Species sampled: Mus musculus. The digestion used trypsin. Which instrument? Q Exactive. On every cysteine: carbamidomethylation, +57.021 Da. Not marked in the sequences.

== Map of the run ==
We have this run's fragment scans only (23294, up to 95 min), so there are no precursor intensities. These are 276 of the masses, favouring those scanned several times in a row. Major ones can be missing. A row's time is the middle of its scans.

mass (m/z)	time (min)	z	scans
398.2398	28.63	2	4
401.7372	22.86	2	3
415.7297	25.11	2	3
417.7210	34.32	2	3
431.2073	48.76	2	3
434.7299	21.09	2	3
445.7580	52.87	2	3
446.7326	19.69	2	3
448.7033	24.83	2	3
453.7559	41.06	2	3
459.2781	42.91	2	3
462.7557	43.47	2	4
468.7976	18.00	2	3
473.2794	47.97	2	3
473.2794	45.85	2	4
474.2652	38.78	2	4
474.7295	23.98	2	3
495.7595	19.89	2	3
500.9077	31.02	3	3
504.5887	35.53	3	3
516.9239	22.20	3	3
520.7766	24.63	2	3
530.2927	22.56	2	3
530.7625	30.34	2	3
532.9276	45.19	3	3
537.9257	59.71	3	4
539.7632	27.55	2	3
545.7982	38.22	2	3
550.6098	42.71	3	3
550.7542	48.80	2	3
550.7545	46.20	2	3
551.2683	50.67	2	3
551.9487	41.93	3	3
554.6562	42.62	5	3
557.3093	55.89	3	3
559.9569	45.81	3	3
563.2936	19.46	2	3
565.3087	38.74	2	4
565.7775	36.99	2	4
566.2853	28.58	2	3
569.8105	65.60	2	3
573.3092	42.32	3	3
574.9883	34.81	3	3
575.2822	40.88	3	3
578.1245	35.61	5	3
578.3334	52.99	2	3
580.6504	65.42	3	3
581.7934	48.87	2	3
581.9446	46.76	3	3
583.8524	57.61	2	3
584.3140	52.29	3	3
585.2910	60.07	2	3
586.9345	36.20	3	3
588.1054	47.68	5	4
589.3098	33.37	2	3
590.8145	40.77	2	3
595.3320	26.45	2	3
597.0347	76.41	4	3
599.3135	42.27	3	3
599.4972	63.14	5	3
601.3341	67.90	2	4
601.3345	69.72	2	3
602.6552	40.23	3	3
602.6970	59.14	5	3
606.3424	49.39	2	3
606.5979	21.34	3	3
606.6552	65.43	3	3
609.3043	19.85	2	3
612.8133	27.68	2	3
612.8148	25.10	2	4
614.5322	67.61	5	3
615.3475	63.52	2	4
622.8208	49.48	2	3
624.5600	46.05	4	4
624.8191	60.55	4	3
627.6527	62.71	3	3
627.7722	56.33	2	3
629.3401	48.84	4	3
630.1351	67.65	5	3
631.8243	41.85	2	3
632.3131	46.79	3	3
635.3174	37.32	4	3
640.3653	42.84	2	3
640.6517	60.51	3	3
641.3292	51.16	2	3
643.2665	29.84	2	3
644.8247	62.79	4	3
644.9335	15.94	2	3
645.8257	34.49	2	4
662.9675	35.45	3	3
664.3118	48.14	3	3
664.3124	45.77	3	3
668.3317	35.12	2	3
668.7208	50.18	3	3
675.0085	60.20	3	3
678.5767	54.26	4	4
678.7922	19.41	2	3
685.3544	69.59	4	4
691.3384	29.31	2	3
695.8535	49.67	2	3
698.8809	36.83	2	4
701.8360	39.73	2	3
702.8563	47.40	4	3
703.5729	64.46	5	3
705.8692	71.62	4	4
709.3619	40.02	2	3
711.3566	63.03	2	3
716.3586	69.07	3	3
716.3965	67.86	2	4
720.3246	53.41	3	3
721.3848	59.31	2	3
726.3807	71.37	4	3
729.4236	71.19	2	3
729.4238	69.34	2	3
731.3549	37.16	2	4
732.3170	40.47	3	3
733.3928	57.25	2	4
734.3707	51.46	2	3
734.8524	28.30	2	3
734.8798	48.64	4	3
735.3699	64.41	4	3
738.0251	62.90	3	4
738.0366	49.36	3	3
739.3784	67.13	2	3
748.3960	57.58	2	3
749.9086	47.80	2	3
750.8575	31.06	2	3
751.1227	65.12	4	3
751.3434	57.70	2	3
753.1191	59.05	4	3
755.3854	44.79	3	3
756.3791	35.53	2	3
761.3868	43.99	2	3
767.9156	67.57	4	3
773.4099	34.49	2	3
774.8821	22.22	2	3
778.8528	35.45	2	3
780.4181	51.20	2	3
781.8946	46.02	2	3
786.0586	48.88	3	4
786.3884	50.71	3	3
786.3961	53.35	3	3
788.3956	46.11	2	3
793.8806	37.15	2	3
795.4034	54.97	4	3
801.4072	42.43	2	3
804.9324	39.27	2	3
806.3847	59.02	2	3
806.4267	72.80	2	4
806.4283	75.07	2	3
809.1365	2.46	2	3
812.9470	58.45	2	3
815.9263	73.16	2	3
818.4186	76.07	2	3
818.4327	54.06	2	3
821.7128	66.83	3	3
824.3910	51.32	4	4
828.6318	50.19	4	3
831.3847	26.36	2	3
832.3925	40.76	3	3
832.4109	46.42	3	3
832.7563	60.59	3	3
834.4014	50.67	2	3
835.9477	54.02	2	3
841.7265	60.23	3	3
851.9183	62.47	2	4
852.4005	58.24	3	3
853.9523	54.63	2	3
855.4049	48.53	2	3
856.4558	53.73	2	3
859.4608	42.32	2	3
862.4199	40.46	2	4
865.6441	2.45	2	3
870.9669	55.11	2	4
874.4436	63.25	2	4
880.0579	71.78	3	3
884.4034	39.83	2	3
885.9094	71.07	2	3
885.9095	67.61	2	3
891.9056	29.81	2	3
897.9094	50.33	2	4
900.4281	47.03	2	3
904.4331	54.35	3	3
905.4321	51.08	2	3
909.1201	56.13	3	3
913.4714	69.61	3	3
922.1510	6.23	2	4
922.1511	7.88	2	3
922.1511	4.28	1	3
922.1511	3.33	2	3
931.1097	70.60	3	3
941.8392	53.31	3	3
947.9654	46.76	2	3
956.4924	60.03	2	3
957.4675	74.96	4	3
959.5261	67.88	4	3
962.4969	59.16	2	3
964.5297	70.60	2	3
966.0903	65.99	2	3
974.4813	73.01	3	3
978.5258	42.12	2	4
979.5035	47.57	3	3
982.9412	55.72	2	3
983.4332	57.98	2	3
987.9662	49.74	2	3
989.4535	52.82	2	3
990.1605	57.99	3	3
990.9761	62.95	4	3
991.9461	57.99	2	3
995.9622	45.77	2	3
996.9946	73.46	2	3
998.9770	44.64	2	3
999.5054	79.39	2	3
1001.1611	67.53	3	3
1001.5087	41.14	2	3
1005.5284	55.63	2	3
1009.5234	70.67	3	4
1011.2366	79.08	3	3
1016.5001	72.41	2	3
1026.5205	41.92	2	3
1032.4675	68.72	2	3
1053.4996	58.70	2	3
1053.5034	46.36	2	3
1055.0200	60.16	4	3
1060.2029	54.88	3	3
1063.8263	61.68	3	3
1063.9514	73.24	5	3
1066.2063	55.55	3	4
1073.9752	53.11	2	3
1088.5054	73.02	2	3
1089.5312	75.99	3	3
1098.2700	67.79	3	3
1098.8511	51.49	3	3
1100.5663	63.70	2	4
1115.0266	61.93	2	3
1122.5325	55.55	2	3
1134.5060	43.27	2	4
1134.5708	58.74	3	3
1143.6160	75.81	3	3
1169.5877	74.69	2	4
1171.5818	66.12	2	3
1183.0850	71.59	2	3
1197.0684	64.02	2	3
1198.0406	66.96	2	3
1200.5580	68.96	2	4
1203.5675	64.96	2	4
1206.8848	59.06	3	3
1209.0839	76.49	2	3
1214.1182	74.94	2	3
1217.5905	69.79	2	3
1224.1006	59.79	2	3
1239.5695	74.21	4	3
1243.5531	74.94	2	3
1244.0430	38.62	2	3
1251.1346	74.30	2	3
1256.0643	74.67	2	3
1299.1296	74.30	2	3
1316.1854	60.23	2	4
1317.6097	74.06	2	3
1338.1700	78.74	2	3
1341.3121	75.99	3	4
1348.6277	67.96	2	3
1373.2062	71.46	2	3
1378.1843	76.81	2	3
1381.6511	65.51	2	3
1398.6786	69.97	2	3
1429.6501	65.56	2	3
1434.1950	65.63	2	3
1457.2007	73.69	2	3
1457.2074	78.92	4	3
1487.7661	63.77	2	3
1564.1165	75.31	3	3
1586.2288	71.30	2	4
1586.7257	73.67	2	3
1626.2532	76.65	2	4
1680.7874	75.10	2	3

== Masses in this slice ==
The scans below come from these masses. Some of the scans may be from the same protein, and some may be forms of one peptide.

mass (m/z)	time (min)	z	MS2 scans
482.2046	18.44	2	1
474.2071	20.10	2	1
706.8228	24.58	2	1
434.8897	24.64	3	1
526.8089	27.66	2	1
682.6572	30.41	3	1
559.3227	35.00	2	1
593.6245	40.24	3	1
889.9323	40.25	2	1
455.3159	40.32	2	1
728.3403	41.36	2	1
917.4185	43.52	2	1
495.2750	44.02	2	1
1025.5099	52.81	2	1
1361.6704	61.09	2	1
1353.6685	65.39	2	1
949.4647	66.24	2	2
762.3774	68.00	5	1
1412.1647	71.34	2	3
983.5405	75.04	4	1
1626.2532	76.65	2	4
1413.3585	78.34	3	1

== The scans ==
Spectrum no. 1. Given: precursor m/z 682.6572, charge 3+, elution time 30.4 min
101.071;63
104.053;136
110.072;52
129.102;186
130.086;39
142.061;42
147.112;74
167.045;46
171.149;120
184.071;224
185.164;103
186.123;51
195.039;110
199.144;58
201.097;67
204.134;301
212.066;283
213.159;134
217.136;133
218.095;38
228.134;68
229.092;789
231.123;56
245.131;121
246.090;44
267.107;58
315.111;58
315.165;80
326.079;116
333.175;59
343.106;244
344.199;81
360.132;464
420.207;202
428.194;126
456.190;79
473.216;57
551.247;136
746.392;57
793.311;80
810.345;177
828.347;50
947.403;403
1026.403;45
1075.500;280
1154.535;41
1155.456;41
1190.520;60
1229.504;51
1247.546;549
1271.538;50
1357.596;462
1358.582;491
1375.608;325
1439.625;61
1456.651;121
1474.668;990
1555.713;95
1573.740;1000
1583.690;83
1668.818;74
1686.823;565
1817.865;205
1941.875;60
Best hit: NNMIVVQGDKHQMMSEGK [0.99]
Fragment assignments:
101.071 → immonium Q
104.053 → immonium M
110.072 → immonium H
129.102 → y1-18
130.086 → y1-17
147.112 → y1
171.149 → internal VV-28
185.164 → internal IV-28
186.123 → y2-18
199.144 → internal VV
201.097 → a2
204.134 → y2
212.066 → b2-17
213.159 → internal IV
217.136 → internal MI-28
218.095 → internal NM-28
228.134 → internal VQ
229.092 → b2
245.131 → internal MI
246.090 → internal NM
315.165 → y3-18
333.175 → y3
343.106 → b3-17
344.199 → internal MIV
360.132 → b3
420.207 → y4
456.190 → b4-17
473.216 → b4
551.247 → y5
793.311 → y7-17
810.345 → y7
947.403 → y8
1075.500 → y9
1190.520 → y10
1247.546 → y11
1357.596 → y12-18
1358.582 → y12-17
1375.608 → y12
1456.651 → y13-18
1474.668 → y13
1573.740 → y14
1668.818 → y15-18
1686.823 → y15
1817.865 → y16

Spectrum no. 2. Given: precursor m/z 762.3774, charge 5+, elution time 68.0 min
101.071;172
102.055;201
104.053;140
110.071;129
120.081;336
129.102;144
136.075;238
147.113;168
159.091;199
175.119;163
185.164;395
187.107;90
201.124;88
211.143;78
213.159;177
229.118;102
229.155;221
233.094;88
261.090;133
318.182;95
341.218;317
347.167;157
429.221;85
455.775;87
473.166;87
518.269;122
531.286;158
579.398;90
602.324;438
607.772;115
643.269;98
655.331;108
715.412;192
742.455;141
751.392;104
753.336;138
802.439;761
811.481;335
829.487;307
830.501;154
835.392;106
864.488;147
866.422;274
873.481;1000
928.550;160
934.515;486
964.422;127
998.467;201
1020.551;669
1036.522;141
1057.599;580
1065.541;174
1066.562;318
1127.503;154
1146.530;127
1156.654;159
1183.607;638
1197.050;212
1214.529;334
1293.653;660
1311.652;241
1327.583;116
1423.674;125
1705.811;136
Best hit: LVRPLYSVEVMETETARFETEISEDDIHANWK [0.90]
Fragment assignments:
102.055 → immonium E
104.053 → immonium M
110.071 → immonium H
120.081 → immonium F
129.102 → y1-18
136.075 → immonium Y
147.113 → y1
159.091 → immonium W
185.164 → a2
213.159 → b2
429.221 → y3-18
455.775 → b8-18^2
518.269 → y4
579.398 → b5
607.772 → y10^2
655.331 → y5
742.455 → b6
751.392 → y6-17
811.481 → b7-18
829.487 → b7
866.422 → y7-17
928.550 → b8
998.467 → y8
1057.599 → b9
1127.503 → y9
1156.654 → b10
1214.529 → y10

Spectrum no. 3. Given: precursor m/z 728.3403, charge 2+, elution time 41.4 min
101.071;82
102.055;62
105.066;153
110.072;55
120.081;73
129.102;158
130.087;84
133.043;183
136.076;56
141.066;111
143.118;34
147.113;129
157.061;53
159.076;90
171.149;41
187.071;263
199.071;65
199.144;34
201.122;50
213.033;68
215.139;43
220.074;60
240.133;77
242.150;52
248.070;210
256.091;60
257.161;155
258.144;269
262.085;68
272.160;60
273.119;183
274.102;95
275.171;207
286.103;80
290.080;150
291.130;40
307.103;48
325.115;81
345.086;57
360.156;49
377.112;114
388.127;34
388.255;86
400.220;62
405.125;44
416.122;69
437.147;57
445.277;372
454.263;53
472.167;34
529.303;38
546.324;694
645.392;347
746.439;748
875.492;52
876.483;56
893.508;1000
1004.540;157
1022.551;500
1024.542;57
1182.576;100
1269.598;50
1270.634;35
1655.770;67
Best hit: ADSCEFTVTGLQK [0.99]
Fragment assignments:
101.071 → immonium Q
102.055 → immonium E
120.081 → immonium F
129.102 → y1-18
130.087 → y1-17
133.043 → immonium C(cam)
147.113 → y1
159.076 → a2
187.071 → b2
201.122 → internal TV
220.074 → internal SC-28
242.150 → internal LQ
248.070 → internal SC
256.091 → b3-18
257.161 → y2-18
258.144 → y2-17
262.085 → internal CE-28
272.160 → internal TGL
274.102 → b3
275.171 → y2
290.080 → internal CE
377.112 → internal SCE
388.255 → y3
400.220 → internal TGLQ
416.122 → b4-18
437.147 → internal CEF
445.277 → y4
546.324 → y5
645.392 → y6
746.439 → y7
875.492 → y8-18
876.483 → y8-17
893.508 → y8
1004.540 → y9-18
1022.551 → y9
1182.576 → y10

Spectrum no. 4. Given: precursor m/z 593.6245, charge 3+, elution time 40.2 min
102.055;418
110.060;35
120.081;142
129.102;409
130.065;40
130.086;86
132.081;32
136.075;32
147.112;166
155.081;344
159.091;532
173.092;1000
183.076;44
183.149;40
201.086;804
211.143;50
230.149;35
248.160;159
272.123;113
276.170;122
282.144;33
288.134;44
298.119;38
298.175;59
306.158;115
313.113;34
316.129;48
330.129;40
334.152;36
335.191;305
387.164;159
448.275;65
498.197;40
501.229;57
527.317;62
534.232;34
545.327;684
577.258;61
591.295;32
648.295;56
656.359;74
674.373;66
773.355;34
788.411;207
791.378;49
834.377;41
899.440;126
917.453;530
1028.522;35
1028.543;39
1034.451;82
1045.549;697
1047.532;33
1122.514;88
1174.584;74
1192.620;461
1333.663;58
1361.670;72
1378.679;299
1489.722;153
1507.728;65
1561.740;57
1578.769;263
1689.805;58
Best hit: AEAEWFKENEPLSTK [0.99]
Fragment assignments:
102.055 → immonium E
120.081 → immonium F
129.102 → y1-18
130.086 → y1-17
147.112 → y1
159.091 → immonium W
173.092 → a2
183.076 → b2-18
183.149 → internal PL-28
201.086 → b2
211.143 → internal PL
230.149 → y2-18
248.160 → y2
272.123 → b3
276.170 → internal FK
288.134 → internal EW-28
298.119 → internal EW-18
298.175 → internal PLS
306.158 → internal WF-28
316.129 → internal EW
330.129 → internal EAE
334.152 → internal WF
335.191 → y3
387.164 → internal AEW
448.275 → y4
501.229 → internal KENE
527.317 → y5-18
534.232 → internal AEWF
545.327 → y5
656.359 → y6-18
674.373 → y6
788.411 → y7
899.440 → y8-18
917.453 → y8
1028.522 → y9-17
1045.549 → y9
1192.620 → y10
1361.670 → y11-17
1489.722 → y12-18
1507.728 → y12
1561.740 → y13-17
1578.769 → y13
1689.805 → y14-18

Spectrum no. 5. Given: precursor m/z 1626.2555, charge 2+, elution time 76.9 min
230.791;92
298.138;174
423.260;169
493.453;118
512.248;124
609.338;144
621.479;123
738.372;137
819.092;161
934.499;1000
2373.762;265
Best hit: DVTVTAGETATFDCELSYEDIPVEWYLK [0.60] / something else [0.40]
Fragment assignments:
298.138 → b3-18
423.260 → y3
512.248 → internal PVEW
609.338 → y4
738.372 → y5
934.499 → y7

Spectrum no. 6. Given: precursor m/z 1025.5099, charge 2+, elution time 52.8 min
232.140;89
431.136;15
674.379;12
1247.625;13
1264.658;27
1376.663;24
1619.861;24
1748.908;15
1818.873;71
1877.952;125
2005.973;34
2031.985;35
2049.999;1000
Best hit: GDEEIIETGRFEILTDGR [0.90]
Fragment assignments:
232.140 → y2
431.136 → b4
674.379 → y6
1247.625 → y11-17
1264.658 → y11
1376.663 → y12-17
1619.861 → y14
1748.908 → y15
1818.873 → b16
1877.952 → y16
2049.999 → prec

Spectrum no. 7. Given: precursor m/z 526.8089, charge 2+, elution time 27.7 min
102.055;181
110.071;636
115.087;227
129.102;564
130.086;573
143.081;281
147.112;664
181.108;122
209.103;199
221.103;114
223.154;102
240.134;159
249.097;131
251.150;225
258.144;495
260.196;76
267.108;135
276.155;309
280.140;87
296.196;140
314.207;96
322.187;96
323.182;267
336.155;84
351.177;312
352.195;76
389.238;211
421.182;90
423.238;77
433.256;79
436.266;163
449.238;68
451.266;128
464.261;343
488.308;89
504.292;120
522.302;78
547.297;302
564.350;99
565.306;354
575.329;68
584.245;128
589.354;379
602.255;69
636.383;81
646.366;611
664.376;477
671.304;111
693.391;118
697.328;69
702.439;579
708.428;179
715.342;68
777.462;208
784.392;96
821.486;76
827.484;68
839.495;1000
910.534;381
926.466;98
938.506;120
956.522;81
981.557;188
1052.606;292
Best hit: AAAHLTVIEK [0.99]
Fragment assignments:
102.055 → immonium E
110.071 → immonium H
115.087 → a2
129.102 → y1-18
130.086 → y1-17
143.081 → b2
147.112 → y1
181.108 → internal AH-28
209.103 → internal AH
223.154 → internal HL-28
251.150 → internal HL
258.144 → y2-18
276.155 → y2
280.140 → internal AAH
296.196 → internal LTV-18
314.207 → internal LTV
322.187 → internal AHL
323.182 → a4
351.177 → b4
352.195 → internal HLT
389.238 → y3
436.266 → a5
451.266 → internal HLTV
464.261 → b5
488.308 → y4
547.297 → b6-18
565.306 → b6
589.354 → y5
636.383 → a7
646.366 → b7-18
664.376 → b7
702.439 → y6
777.462 → b8
821.486 → y7-18
839.495 → y7
910.534 → y8
1052.606 → prec

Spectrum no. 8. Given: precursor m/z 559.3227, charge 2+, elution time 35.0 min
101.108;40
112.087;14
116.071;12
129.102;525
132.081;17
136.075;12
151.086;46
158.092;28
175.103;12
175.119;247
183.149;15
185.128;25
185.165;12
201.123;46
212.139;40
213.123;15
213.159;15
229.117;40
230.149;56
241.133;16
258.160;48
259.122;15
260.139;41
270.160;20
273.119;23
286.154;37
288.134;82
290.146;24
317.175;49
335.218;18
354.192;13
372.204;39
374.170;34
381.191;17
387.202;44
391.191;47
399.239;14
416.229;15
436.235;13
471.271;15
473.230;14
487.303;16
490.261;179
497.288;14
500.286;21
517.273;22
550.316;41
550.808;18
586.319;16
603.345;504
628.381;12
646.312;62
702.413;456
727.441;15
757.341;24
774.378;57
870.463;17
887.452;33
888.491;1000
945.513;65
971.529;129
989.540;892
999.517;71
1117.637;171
Best hit: KTWVLVTDR [0.99]
Fragment assignments:
101.108 → a1
112.087 → immonium R-17
158.092 → y1-17
175.119 → y1
185.165 → internal VL-28
201.123 → internal VT
212.139 → b2-18
213.123 → b2-17
213.159 → internal VL
230.149 → b2
258.160 → internal WV-28
260.139 → internal TW-28
273.119 → y2-17
286.154 → internal WV
288.134 → internal TW
290.146 → y2
374.170 → y3-17
387.202 → internal TWV
391.191 → y3
399.239 → internal WVL
416.229 → b3
436.235 → y7-17^2
473.230 → y4-17
490.261 → y4
497.288 → b4-18
500.286 → internal TWVL
550.316 → prec-18^2
550.808 → prec-17^2
586.319 → y5-17
603.345 → y5
628.381 → b5
702.413 → y6
727.441 → b6
888.491 → y7
971.529 → y8-18
989.540 → y8
1117.637 → prec
Likely co-fragmented peptide: VELQELNDR (2+, m/z 558.29): b2 229.117, y4 517.273, y5 646.312, y6 774.378, y7 887.452

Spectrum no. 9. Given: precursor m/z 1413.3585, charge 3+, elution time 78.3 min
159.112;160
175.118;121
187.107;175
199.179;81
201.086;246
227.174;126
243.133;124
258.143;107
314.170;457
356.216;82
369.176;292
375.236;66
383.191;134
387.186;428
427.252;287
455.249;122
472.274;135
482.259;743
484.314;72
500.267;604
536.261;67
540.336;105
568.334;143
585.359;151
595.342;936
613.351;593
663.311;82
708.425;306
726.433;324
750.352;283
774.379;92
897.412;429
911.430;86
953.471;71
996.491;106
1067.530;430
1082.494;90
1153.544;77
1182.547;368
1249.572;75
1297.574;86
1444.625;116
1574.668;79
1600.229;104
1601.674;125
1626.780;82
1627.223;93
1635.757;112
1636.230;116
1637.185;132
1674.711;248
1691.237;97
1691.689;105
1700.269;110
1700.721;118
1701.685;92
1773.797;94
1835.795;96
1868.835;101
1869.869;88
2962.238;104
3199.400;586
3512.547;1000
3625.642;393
Best hit: SVAELLIIEAPTEFVEHLEDQTVTEFDDAVFSCQLSR [0.99]
Fragment assignments:
159.112 → a2
175.118 → y1
187.107 → b2
199.179 → internal LL-28
201.086 → internal AE
227.174 → internal LL
243.133 → internal EL
258.143 → b3
314.170 → internal AEL
356.216 → internal ELL
369.176 → b4-18
375.236 → y3
387.186 → b4
427.252 → internal AELL
472.274 → a5
482.259 → b5-18
500.267 → b5
585.359 → a6
595.342 → b6-18
613.351 → b6
663.311 → y5
708.425 → b7-18
726.433 → b7
750.352 → y6
897.412 → y7
996.491 → y8
1067.530 → y9
1182.547 → y10
1297.574 → y11
1444.625 → y12
1600.229 → y27^2
1627.223 → y28-17^2
1635.757 → y28^2
1674.711 → y14
1691.237 → y29-18^2
1700.269 → y29^2
1773.797 → y15
1869.869 → y32^2
3199.400 → y27
3512.547 → y30
3625.642 → y31

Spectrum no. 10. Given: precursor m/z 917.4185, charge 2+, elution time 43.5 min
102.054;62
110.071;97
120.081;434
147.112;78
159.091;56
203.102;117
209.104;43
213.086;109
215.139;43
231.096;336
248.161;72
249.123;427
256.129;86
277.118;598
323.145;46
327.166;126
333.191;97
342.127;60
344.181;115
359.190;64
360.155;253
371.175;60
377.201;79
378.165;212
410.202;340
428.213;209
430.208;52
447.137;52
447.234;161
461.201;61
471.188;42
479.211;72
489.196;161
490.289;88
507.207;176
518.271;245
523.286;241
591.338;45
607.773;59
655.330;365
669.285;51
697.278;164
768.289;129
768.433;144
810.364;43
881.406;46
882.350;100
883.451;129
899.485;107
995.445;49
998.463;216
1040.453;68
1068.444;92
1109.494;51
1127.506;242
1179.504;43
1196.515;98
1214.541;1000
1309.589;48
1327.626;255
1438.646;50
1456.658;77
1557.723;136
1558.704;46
Against scan 2, the neutral mass is about 1974.03 Da lighter. The peaks in common include that scan's y1, y4, y5, y8, y9, y10 and y10^2.
Best hit: FETEISEDDIHANWK [0.99]
Fragment assignments:
102.054 → immonium E
110.071 → immonium H
120.081 → immonium F
147.112 → y1
159.091 → immonium W
203.102 → internal ET-28
209.104 → internal HA
213.086 → internal ET-18
231.096 → internal ET
249.123 → a2
277.118 → b2
323.145 → internal HAN
333.191 → y2
344.181 → internal TEI
360.155 → b3-18
378.165 → b3
430.208 → y3-17
447.137 → internal SEDD
447.234 → y3
479.211 → a4
489.196 → b4-18
507.207 → b4
518.271 → y4
607.773 → y10^2
655.330 → y5
998.463 → y8
1109.494 → y9-18
1127.506 → y9
1179.504 → b10
1214.541 → y10
1327.626 → y11
1438.646 → y12-18
1456.658 → y12
1557.723 → y13

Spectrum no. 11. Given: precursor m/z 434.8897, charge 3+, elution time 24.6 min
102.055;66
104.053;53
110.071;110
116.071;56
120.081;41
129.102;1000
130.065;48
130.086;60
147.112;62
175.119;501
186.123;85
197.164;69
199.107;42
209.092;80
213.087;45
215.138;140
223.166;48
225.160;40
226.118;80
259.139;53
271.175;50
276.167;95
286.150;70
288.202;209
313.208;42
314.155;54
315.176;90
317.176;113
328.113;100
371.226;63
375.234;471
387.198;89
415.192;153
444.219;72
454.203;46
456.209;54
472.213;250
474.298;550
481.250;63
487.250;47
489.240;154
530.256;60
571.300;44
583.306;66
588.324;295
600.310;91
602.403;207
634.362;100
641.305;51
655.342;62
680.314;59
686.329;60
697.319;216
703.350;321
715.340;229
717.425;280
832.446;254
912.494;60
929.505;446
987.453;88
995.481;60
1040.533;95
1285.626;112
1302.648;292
Best hit: REEGKDNWIR [0.99]
Fragment assignments:
102.055 → immonium E
175.119 → y1
271.175 → y2-17
286.150 → b2
288.202 → y2
387.198 → a3
415.192 → b3
444.219 → a4
454.203 → b4-18
472.213 → b4
571.300 → y4-17
588.324 → y4
600.310 → b5
686.329 → y5-17
697.319 → b6-18
703.350 → y5
715.340 → b6
1302.648 → prec

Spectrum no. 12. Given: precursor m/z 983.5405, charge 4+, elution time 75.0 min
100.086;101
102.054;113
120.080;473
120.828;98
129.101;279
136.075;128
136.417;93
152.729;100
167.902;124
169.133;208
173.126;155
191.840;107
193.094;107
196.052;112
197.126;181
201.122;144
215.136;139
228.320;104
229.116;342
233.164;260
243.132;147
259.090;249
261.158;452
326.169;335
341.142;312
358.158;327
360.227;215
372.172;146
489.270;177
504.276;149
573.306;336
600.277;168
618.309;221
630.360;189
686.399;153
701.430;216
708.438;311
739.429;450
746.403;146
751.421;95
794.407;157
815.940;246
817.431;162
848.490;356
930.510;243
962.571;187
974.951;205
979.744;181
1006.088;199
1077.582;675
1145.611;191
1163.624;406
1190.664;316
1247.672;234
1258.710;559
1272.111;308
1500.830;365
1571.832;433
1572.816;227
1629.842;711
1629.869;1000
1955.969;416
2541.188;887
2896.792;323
Best hit: LFVEEIPVEIIRPPQDILEAPGADVIFLAELNKDK [0.90]
Fragment assignments:
102.054 → immonium E
120.080 → immonium F
129.101 → y1-18
233.164 → a2
261.158 → b2
326.169 → internal PVE
341.142 → internal PQD
358.158 → internal VEE
360.227 → b3
372.172 → internal EEI
489.270 → b4
504.276 → y4
618.309 → b5
708.438 → internal PVEIIR
746.403 → y6
817.431 → y7
930.510 → y8
1077.582 → y9
1190.664 → y10
1629.869 → y15

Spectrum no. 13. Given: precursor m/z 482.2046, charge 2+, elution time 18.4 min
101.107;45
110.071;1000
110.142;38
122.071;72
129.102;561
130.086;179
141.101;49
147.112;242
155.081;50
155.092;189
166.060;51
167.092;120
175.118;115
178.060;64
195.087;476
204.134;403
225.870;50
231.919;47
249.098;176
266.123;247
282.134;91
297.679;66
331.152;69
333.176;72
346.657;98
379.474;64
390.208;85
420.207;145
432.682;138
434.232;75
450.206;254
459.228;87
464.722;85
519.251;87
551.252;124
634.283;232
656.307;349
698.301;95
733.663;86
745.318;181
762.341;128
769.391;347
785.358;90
Relative to scan 1, this peptide measures about 1082.56 Da lighter. Recurring here: that scan's y1, y2, y3, y4 and y5.
Best hit: HQM(ox)MSEGK [0.85] / HQMM(ox)SEGK [0.15]
Too few site-determining ions to place the modification firmly.
Fragment assignments (first sequence):
101.107 → immonium K
110.071 → immonium H
129.102 → y1-18
130.086 → y1-17
147.112 → y1
204.134 → y2
249.098 → b2-17
266.123 → b2
333.176 → y3
420.207 → y4
450.206 → prec-64^2
551.252 → y5
634.283 → y6-64
762.341 → y7-64

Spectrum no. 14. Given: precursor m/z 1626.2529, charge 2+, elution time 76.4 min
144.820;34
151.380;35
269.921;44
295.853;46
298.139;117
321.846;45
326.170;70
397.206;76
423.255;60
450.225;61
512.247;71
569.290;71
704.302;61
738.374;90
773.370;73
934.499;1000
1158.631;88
Best hit: DVTVTAGETATFDCELSYEDIPVEWYLK [0.60] / something else [0.40]
Fragment assignments:
298.139 → b3-18
326.170 → internal DIP
397.206 → b4-18
423.255 → y3
512.247 → internal PVEW
569.290 → b6-18
738.374 → y5
773.370 → b8
934.499 → y7

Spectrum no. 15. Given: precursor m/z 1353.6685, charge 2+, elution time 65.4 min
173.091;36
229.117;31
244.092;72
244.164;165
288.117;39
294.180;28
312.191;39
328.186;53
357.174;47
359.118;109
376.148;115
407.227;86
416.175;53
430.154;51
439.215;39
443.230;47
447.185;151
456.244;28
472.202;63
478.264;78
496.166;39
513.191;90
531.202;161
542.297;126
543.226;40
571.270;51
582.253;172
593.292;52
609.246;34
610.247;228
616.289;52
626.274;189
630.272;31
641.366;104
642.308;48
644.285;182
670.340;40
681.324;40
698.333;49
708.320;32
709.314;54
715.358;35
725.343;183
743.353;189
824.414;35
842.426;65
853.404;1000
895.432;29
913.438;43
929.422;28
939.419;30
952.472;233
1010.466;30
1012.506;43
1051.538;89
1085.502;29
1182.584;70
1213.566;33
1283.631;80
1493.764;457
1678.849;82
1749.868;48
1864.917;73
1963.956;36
Best hit: TADQDLVVDAGQPLTMVVPYDAYPK [0.99]
Fragment assignments:
173.091 → b2
229.117 → internal DL
244.092 → internal DQ
244.164 → y2
288.117 → b3
294.180 → internal PLT-18
312.191 → internal PLT
328.186 → internal DLV
357.174 → internal QDL
359.118 → internal DQD
376.148 → internal PYD
407.227 → y3
416.175 → b4
430.154 → internal ADQD
443.230 → internal PLTM
447.185 → internal PYDA
456.244 → internal QDLV
472.202 → internal DQDL
478.264 → y4
513.191 → b5-18
531.202 → b5
542.297 → internal PLTMV
593.292 → y5
610.247 → internal PYDAY
616.289 → a6
626.274 → b6-18
641.366 → internal PLTMVV
644.285 → b6
715.358 → a7
725.343 → b7-18
743.353 → b7
824.414 → b8-18
842.426 → b8
853.404 → y7
952.472 → y8
1010.466 → b10-18
1051.538 → y9
1085.502 → b11
1182.584 → y10
1213.566 → b12
1283.631 → y11
1493.764 → y13
1678.849 → y15
1749.868 → y16
1864.917 → y17

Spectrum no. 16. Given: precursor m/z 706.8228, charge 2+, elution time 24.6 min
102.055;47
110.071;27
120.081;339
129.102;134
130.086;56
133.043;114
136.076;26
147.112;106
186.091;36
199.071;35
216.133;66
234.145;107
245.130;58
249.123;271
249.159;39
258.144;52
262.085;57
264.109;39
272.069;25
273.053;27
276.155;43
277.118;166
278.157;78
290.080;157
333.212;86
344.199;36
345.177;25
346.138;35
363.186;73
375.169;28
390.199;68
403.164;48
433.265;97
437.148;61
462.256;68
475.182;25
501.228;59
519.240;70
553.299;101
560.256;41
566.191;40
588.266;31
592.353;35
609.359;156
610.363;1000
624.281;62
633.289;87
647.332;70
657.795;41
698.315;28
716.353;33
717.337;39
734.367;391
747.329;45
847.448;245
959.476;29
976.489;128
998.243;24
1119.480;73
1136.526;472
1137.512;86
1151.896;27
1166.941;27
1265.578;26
Best hit: FECEISKENEK [0.99]
Fragment assignments:
102.055 → immonium E
120.081 → immonium F
129.102 → y1-18
130.086 → y1-17
133.043 → immonium C(cam)
147.112 → y1
216.133 → internal SK
249.123 → a2
258.144 → y2-18
262.085 → internal EC-28
272.069 → internal EC-18
276.155 → y2
277.118 → b2
290.080 → internal EC
345.177 → internal SKE
390.199 → y3
403.164 → internal CEI
437.148 → b3
501.228 → y4-18
519.240 → y4
560.256 → y9-17^2
566.191 → b4
624.281 → y10-18^2
633.289 → y10^2
647.332 → y5
698.315 → prec-17^2
716.353 → y6-18
717.337 → y6-17
734.367 → y6
847.448 → y7
959.476 → y8-17
976.489 → y8
1119.480 → b9-18
1136.526 → y9
1265.578 → y10

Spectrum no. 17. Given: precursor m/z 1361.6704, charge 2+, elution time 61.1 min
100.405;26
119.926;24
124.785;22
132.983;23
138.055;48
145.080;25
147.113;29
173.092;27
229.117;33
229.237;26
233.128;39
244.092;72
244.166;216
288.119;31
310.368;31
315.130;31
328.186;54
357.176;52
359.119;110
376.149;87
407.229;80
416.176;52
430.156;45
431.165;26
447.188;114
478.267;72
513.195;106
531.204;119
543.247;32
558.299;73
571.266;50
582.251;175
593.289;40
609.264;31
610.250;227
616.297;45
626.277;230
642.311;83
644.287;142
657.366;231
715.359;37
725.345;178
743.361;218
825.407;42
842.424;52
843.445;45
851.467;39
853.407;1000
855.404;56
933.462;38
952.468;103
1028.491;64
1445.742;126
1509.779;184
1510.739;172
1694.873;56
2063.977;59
Relative to scan 15, this peptide measures about 16.00 Da heavier. Recurring here: that scan's b7, b8, y2, y3, y4, y5, y7 and y8. Shifted by that mass: that scan's y13 to 1509.779.
Best hit: TADQDLVVDAGQPLTM(ox)VVPYDAYPK [0.99]
Fragment assignments:
147.113 → y1
173.092 → b2
229.117 → internal DL
244.092 → internal DQ
244.166 → y2
288.119 → b3
315.130 → internal ADQ
328.186 → internal DLV
357.176 → internal QDL
359.119 → internal DQD
376.149 → internal PYD
407.229 → y3
416.176 → b4
430.156 → internal ADQD
447.188 → internal PYDA
478.267 → y4
513.195 → b5-18
531.204 → b5
558.299 → internal PLTM(ox)V
593.289 → y5
610.250 → internal PYDAY
616.297 → a6
626.277 → b6-18
644.287 → b6
657.366 → internal PLTM(ox)VV
715.359 → a7
725.345 → b7-18
743.361 → b7
825.407 → b8-17
842.424 → b8
853.407 → y7
952.468 → y8
1028.491 → b10
1509.779 → y13

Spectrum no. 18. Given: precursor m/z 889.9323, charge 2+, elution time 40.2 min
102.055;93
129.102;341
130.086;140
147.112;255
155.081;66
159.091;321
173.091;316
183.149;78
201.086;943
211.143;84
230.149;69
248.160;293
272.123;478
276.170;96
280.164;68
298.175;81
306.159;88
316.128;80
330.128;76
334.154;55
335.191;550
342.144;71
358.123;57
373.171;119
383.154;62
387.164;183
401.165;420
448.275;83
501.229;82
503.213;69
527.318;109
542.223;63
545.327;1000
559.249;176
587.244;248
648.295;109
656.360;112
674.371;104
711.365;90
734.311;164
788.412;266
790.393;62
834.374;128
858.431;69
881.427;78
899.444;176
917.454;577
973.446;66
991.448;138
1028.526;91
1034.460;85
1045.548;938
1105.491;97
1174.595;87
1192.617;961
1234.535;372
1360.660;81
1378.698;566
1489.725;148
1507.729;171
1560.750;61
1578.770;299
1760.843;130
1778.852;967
Same neutral mass as scan 4, in a different charge state and at about the same time. The peaks in common include scan 4's y5, y6, y7, y8, y9, y10, y12 and y13.
Best hit: AEAEWFKENEPLSTK [0.99]
Fragment assignments:
102.055 → immonium E
129.102 → y1-18
130.086 → y1-17
147.112 → y1
159.091 → immonium W
173.091 → a2
183.149 → internal PL-28
201.086 → b2
211.143 → internal PL
230.149 → y2-18
248.160 → y2
272.123 → b3
276.170 → internal FK
280.164 → internal PLS-18
298.175 → internal PLS
306.159 → internal WF-28
316.128 → internal EW
330.128 → internal EAE
334.154 → internal WF
335.191 → y3
373.171 → a4
383.154 → b4-18
387.164 → internal AEW
401.165 → b4
448.275 → y4
501.229 → internal KENE
527.318 → y5-18
545.327 → y5
559.249 → a5
587.244 → b5
656.360 → y6-18
674.371 → y6
734.311 → b6
788.412 → y7
899.444 → y8-18
917.454 → y8
973.446 → b8-18
991.448 → b8
1028.526 → y9-17
1045.548 → y9
1105.491 → b9
1192.617 → y10
1234.535 → b10
1378.698 → y11
1489.725 → y12-18
1507.729 → y12
1578.770 → y13
1778.852 → prec

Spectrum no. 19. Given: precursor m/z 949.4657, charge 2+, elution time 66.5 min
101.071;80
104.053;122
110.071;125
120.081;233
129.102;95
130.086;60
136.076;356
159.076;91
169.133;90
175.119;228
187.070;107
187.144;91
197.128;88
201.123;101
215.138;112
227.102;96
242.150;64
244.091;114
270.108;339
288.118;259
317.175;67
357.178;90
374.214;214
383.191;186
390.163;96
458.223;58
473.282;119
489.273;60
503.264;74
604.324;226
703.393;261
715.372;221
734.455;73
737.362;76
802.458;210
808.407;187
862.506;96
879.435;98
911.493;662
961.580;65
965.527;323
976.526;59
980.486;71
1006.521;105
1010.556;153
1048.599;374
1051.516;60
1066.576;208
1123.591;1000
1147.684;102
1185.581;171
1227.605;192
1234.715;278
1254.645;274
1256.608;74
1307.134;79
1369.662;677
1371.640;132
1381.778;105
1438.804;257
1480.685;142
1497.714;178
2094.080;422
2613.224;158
Best hit: DATLQDMGTYVVMVGAAR [0.99]
Fragment assignments:
101.071 → immonium Q
104.053 → immonium M
136.076 → immonium Y
159.076 → a2
175.119 → y1
187.070 → b2
187.144 → internal TL-28
197.128 → internal TL-18
215.138 → internal TL
242.150 → internal LQ
244.091 → internal QD
270.108 → b3-18
288.118 → b3
357.178 → internal LQD
374.214 → y4
383.191 → b4-18
458.223 → internal TLQD
473.282 → y5
604.324 → y6
703.393 → y7
802.458 → y8
965.527 → y9
1066.576 → y10
1123.591 → y11
1254.645 → y12
1369.662 → y13
1480.685 → y14-17
1497.714 → y14

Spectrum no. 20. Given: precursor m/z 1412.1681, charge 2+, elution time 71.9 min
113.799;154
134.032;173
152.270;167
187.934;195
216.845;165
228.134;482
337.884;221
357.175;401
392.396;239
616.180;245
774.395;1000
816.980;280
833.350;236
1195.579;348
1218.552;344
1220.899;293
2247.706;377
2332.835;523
Best hit: NLEVTETFDGEVSLAWEEPLTDGGSK [0.60] / something else [0.40]
Fragment assignments:
228.134 → b2
357.175 → b3
774.395 → y8
1218.552 → y11

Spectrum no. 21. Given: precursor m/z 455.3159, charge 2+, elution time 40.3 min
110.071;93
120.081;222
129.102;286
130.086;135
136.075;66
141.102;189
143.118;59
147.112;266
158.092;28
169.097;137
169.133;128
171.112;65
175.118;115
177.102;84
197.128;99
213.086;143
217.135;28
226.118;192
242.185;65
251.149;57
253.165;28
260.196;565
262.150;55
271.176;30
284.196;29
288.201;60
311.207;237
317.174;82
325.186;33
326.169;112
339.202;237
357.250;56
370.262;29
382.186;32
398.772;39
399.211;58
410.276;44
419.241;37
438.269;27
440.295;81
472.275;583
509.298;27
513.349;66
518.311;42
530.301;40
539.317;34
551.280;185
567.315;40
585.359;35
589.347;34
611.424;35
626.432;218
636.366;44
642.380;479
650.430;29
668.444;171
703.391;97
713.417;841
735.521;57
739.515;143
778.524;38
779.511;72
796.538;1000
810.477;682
Best hit: IGLLRPLK [0.99]
Fragment assignments:
129.102 → y1-18
130.086 → y1-17
143.118 → a2
147.112 → y1
171.112 → b2
242.185 → y2-18
260.196 → y2
284.196 → b3
357.250 → y3
370.262 → y6^2
398.772 → y7^2
440.295 → internal GLLR
513.349 → y4
626.432 → y5
650.430 → b6
739.515 → y6
779.511 → y7-17
796.538 → y7

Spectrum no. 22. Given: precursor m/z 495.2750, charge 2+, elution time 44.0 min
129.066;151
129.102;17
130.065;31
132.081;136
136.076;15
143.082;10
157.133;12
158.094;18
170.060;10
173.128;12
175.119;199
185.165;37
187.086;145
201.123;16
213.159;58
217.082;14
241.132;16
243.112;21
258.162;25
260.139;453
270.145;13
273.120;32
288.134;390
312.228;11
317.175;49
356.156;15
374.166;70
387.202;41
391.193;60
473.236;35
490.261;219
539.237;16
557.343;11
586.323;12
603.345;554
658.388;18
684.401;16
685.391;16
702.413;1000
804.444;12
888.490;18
Against scan 8, the neutral mass is about 128.10 Da lighter. Recurring here: scan 8's y1, y3, y4, y5, y6 and y7. Shifted by that mass: that scan's b3 to 288.134 (b2 here).
Best hit: TWVLVTDR [0.99]
Fragment assignments:
158.094 → y1-17
173.128 → internal VT-28
175.119 → y1
185.165 → internal VL-28
201.123 → internal VT
213.159 → internal VL
217.082 → internal TD
260.139 → a2
273.120 → y2-17
288.134 → b2
312.228 → internal VLV
374.166 → y3-17
387.202 → b3
391.193 → y3
473.236 → y4-17
490.261 → y4
586.323 → y5-17
603.345 → y5
684.401 → y6-18
685.391 → y6-17
702.413 → y6
888.490 → y7

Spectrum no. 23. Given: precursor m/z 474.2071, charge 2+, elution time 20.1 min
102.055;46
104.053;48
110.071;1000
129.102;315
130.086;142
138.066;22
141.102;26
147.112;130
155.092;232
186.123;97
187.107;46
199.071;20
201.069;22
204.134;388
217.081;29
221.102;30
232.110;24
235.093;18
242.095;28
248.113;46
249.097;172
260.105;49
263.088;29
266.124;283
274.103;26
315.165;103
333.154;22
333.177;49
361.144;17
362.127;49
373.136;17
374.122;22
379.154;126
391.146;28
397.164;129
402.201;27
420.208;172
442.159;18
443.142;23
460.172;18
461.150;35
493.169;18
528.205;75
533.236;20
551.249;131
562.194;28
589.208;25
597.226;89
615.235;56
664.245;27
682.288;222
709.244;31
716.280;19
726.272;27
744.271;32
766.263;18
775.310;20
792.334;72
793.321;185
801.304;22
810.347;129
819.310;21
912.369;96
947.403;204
Relative to scan 13, the neutral mass is about 16.00 Da lighter. Recurring here: scan 13's b2, y1, y2, y3, y4 and y5.
Best hit: HQMMSEGK [0.99]
Fragment assignments:
102.055 → immonium E
104.053 → immonium M
110.071 → immonium H
129.102 → y1-18
130.086 → y1-17
147.112 → y1
186.123 → y2-18
187.107 → y2-17
199.071 → internal SE-18
204.134 → y2
217.081 → internal SE
232.110 → internal QM-28
235.093 → internal MM-28
248.113 → b2-18
249.097 → b2-17
260.105 → internal QM
263.088 → internal MM
266.124 → b2
274.103 → internal SEG
315.165 → y3-18
333.177 → y3
379.154 → b3-18
391.146 → internal QMM
397.164 → b3
402.201 → y4-18
420.208 → y4
528.205 → b4
533.236 → y5-18
551.249 → y5
597.226 → b5-18
615.235 → b5
682.288 → y6
716.280 → a6
726.272 → b6-18
744.271 → b6
792.334 → y7-18
793.321 → y7-17
801.304 → b7
810.347 → y7
947.403 → prec

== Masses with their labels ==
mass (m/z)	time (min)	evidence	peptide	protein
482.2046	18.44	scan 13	HQM(ox)MSEGK (site uncertain)	Ttn
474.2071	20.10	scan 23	HQMMSEGK	Ttn
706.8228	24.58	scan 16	FECEISKENEK	Ttn
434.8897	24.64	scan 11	REEGKDNWIR	Ttn
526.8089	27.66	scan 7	AAAHLTVIEK	Ttn
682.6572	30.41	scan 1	NNMIVVQGDKHQMMSEGK	Ttn
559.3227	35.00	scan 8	KTWVLVTDR	Ttn
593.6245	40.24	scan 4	AEAEWFKENEPLSTK	Ttn
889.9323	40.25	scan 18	AEAEWFKENEPLSTK	Ttn
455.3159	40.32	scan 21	IGLLRPLK	Ttn
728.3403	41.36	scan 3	ADSCEFTVTGLQK	Ttn
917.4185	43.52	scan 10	FETEISEDDIHANWK	Ttn
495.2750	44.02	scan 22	TWVLVTDR	Ttn
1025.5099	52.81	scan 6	GDEEIIETGRFEILTDGR	Ttn
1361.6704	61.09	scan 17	TADQDLVVDAGQPLTM(ox)VVPYDAYPK	Ttn
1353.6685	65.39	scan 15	TADQDLVVDAGQPLTMVVPYDAYPK	Ttn
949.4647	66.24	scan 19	DATLQDMGTYVVMVGAAR	Ttn
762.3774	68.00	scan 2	LVRPLYSVEVMETETARFETEISEDDIHANWK	Ttn
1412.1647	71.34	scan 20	NLEVTETFDGEVSLAWEEPLTDGGSK (uncertain)	Ttn, if the peptide is right
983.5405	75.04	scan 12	LFVEEIPVEIIRPPQDILEAPGADVIFLAELNKDK	Ttn
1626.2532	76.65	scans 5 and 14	DVTVTAGETATFDCELSYEDIPVEWYLK (uncertain)	Ttn, if the peptide is right
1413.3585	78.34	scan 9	SVAELLIIEAPTEFVEHLEDQTVTEFDDAVFSCQLSR	Ttn

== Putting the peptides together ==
- Scans 1, 2, 3, 4, 6, 7, 8, 9, 10, 11, 12, 13, 15, 16, 17, 18, 19, 21, 22 and 23: 17 peptides of Titin (Ttn, A2ASS6). These scans cover residues 13898-13929, 13985-13992, 14182-14192, 14287-14304, 14401-14428, 14601-14637, 14694-14728, 14736-14753, 14793-14832, 14923-14944 and 15120-15129 of its 35213 residues. Scans 5, 14 and 20 may belong here too.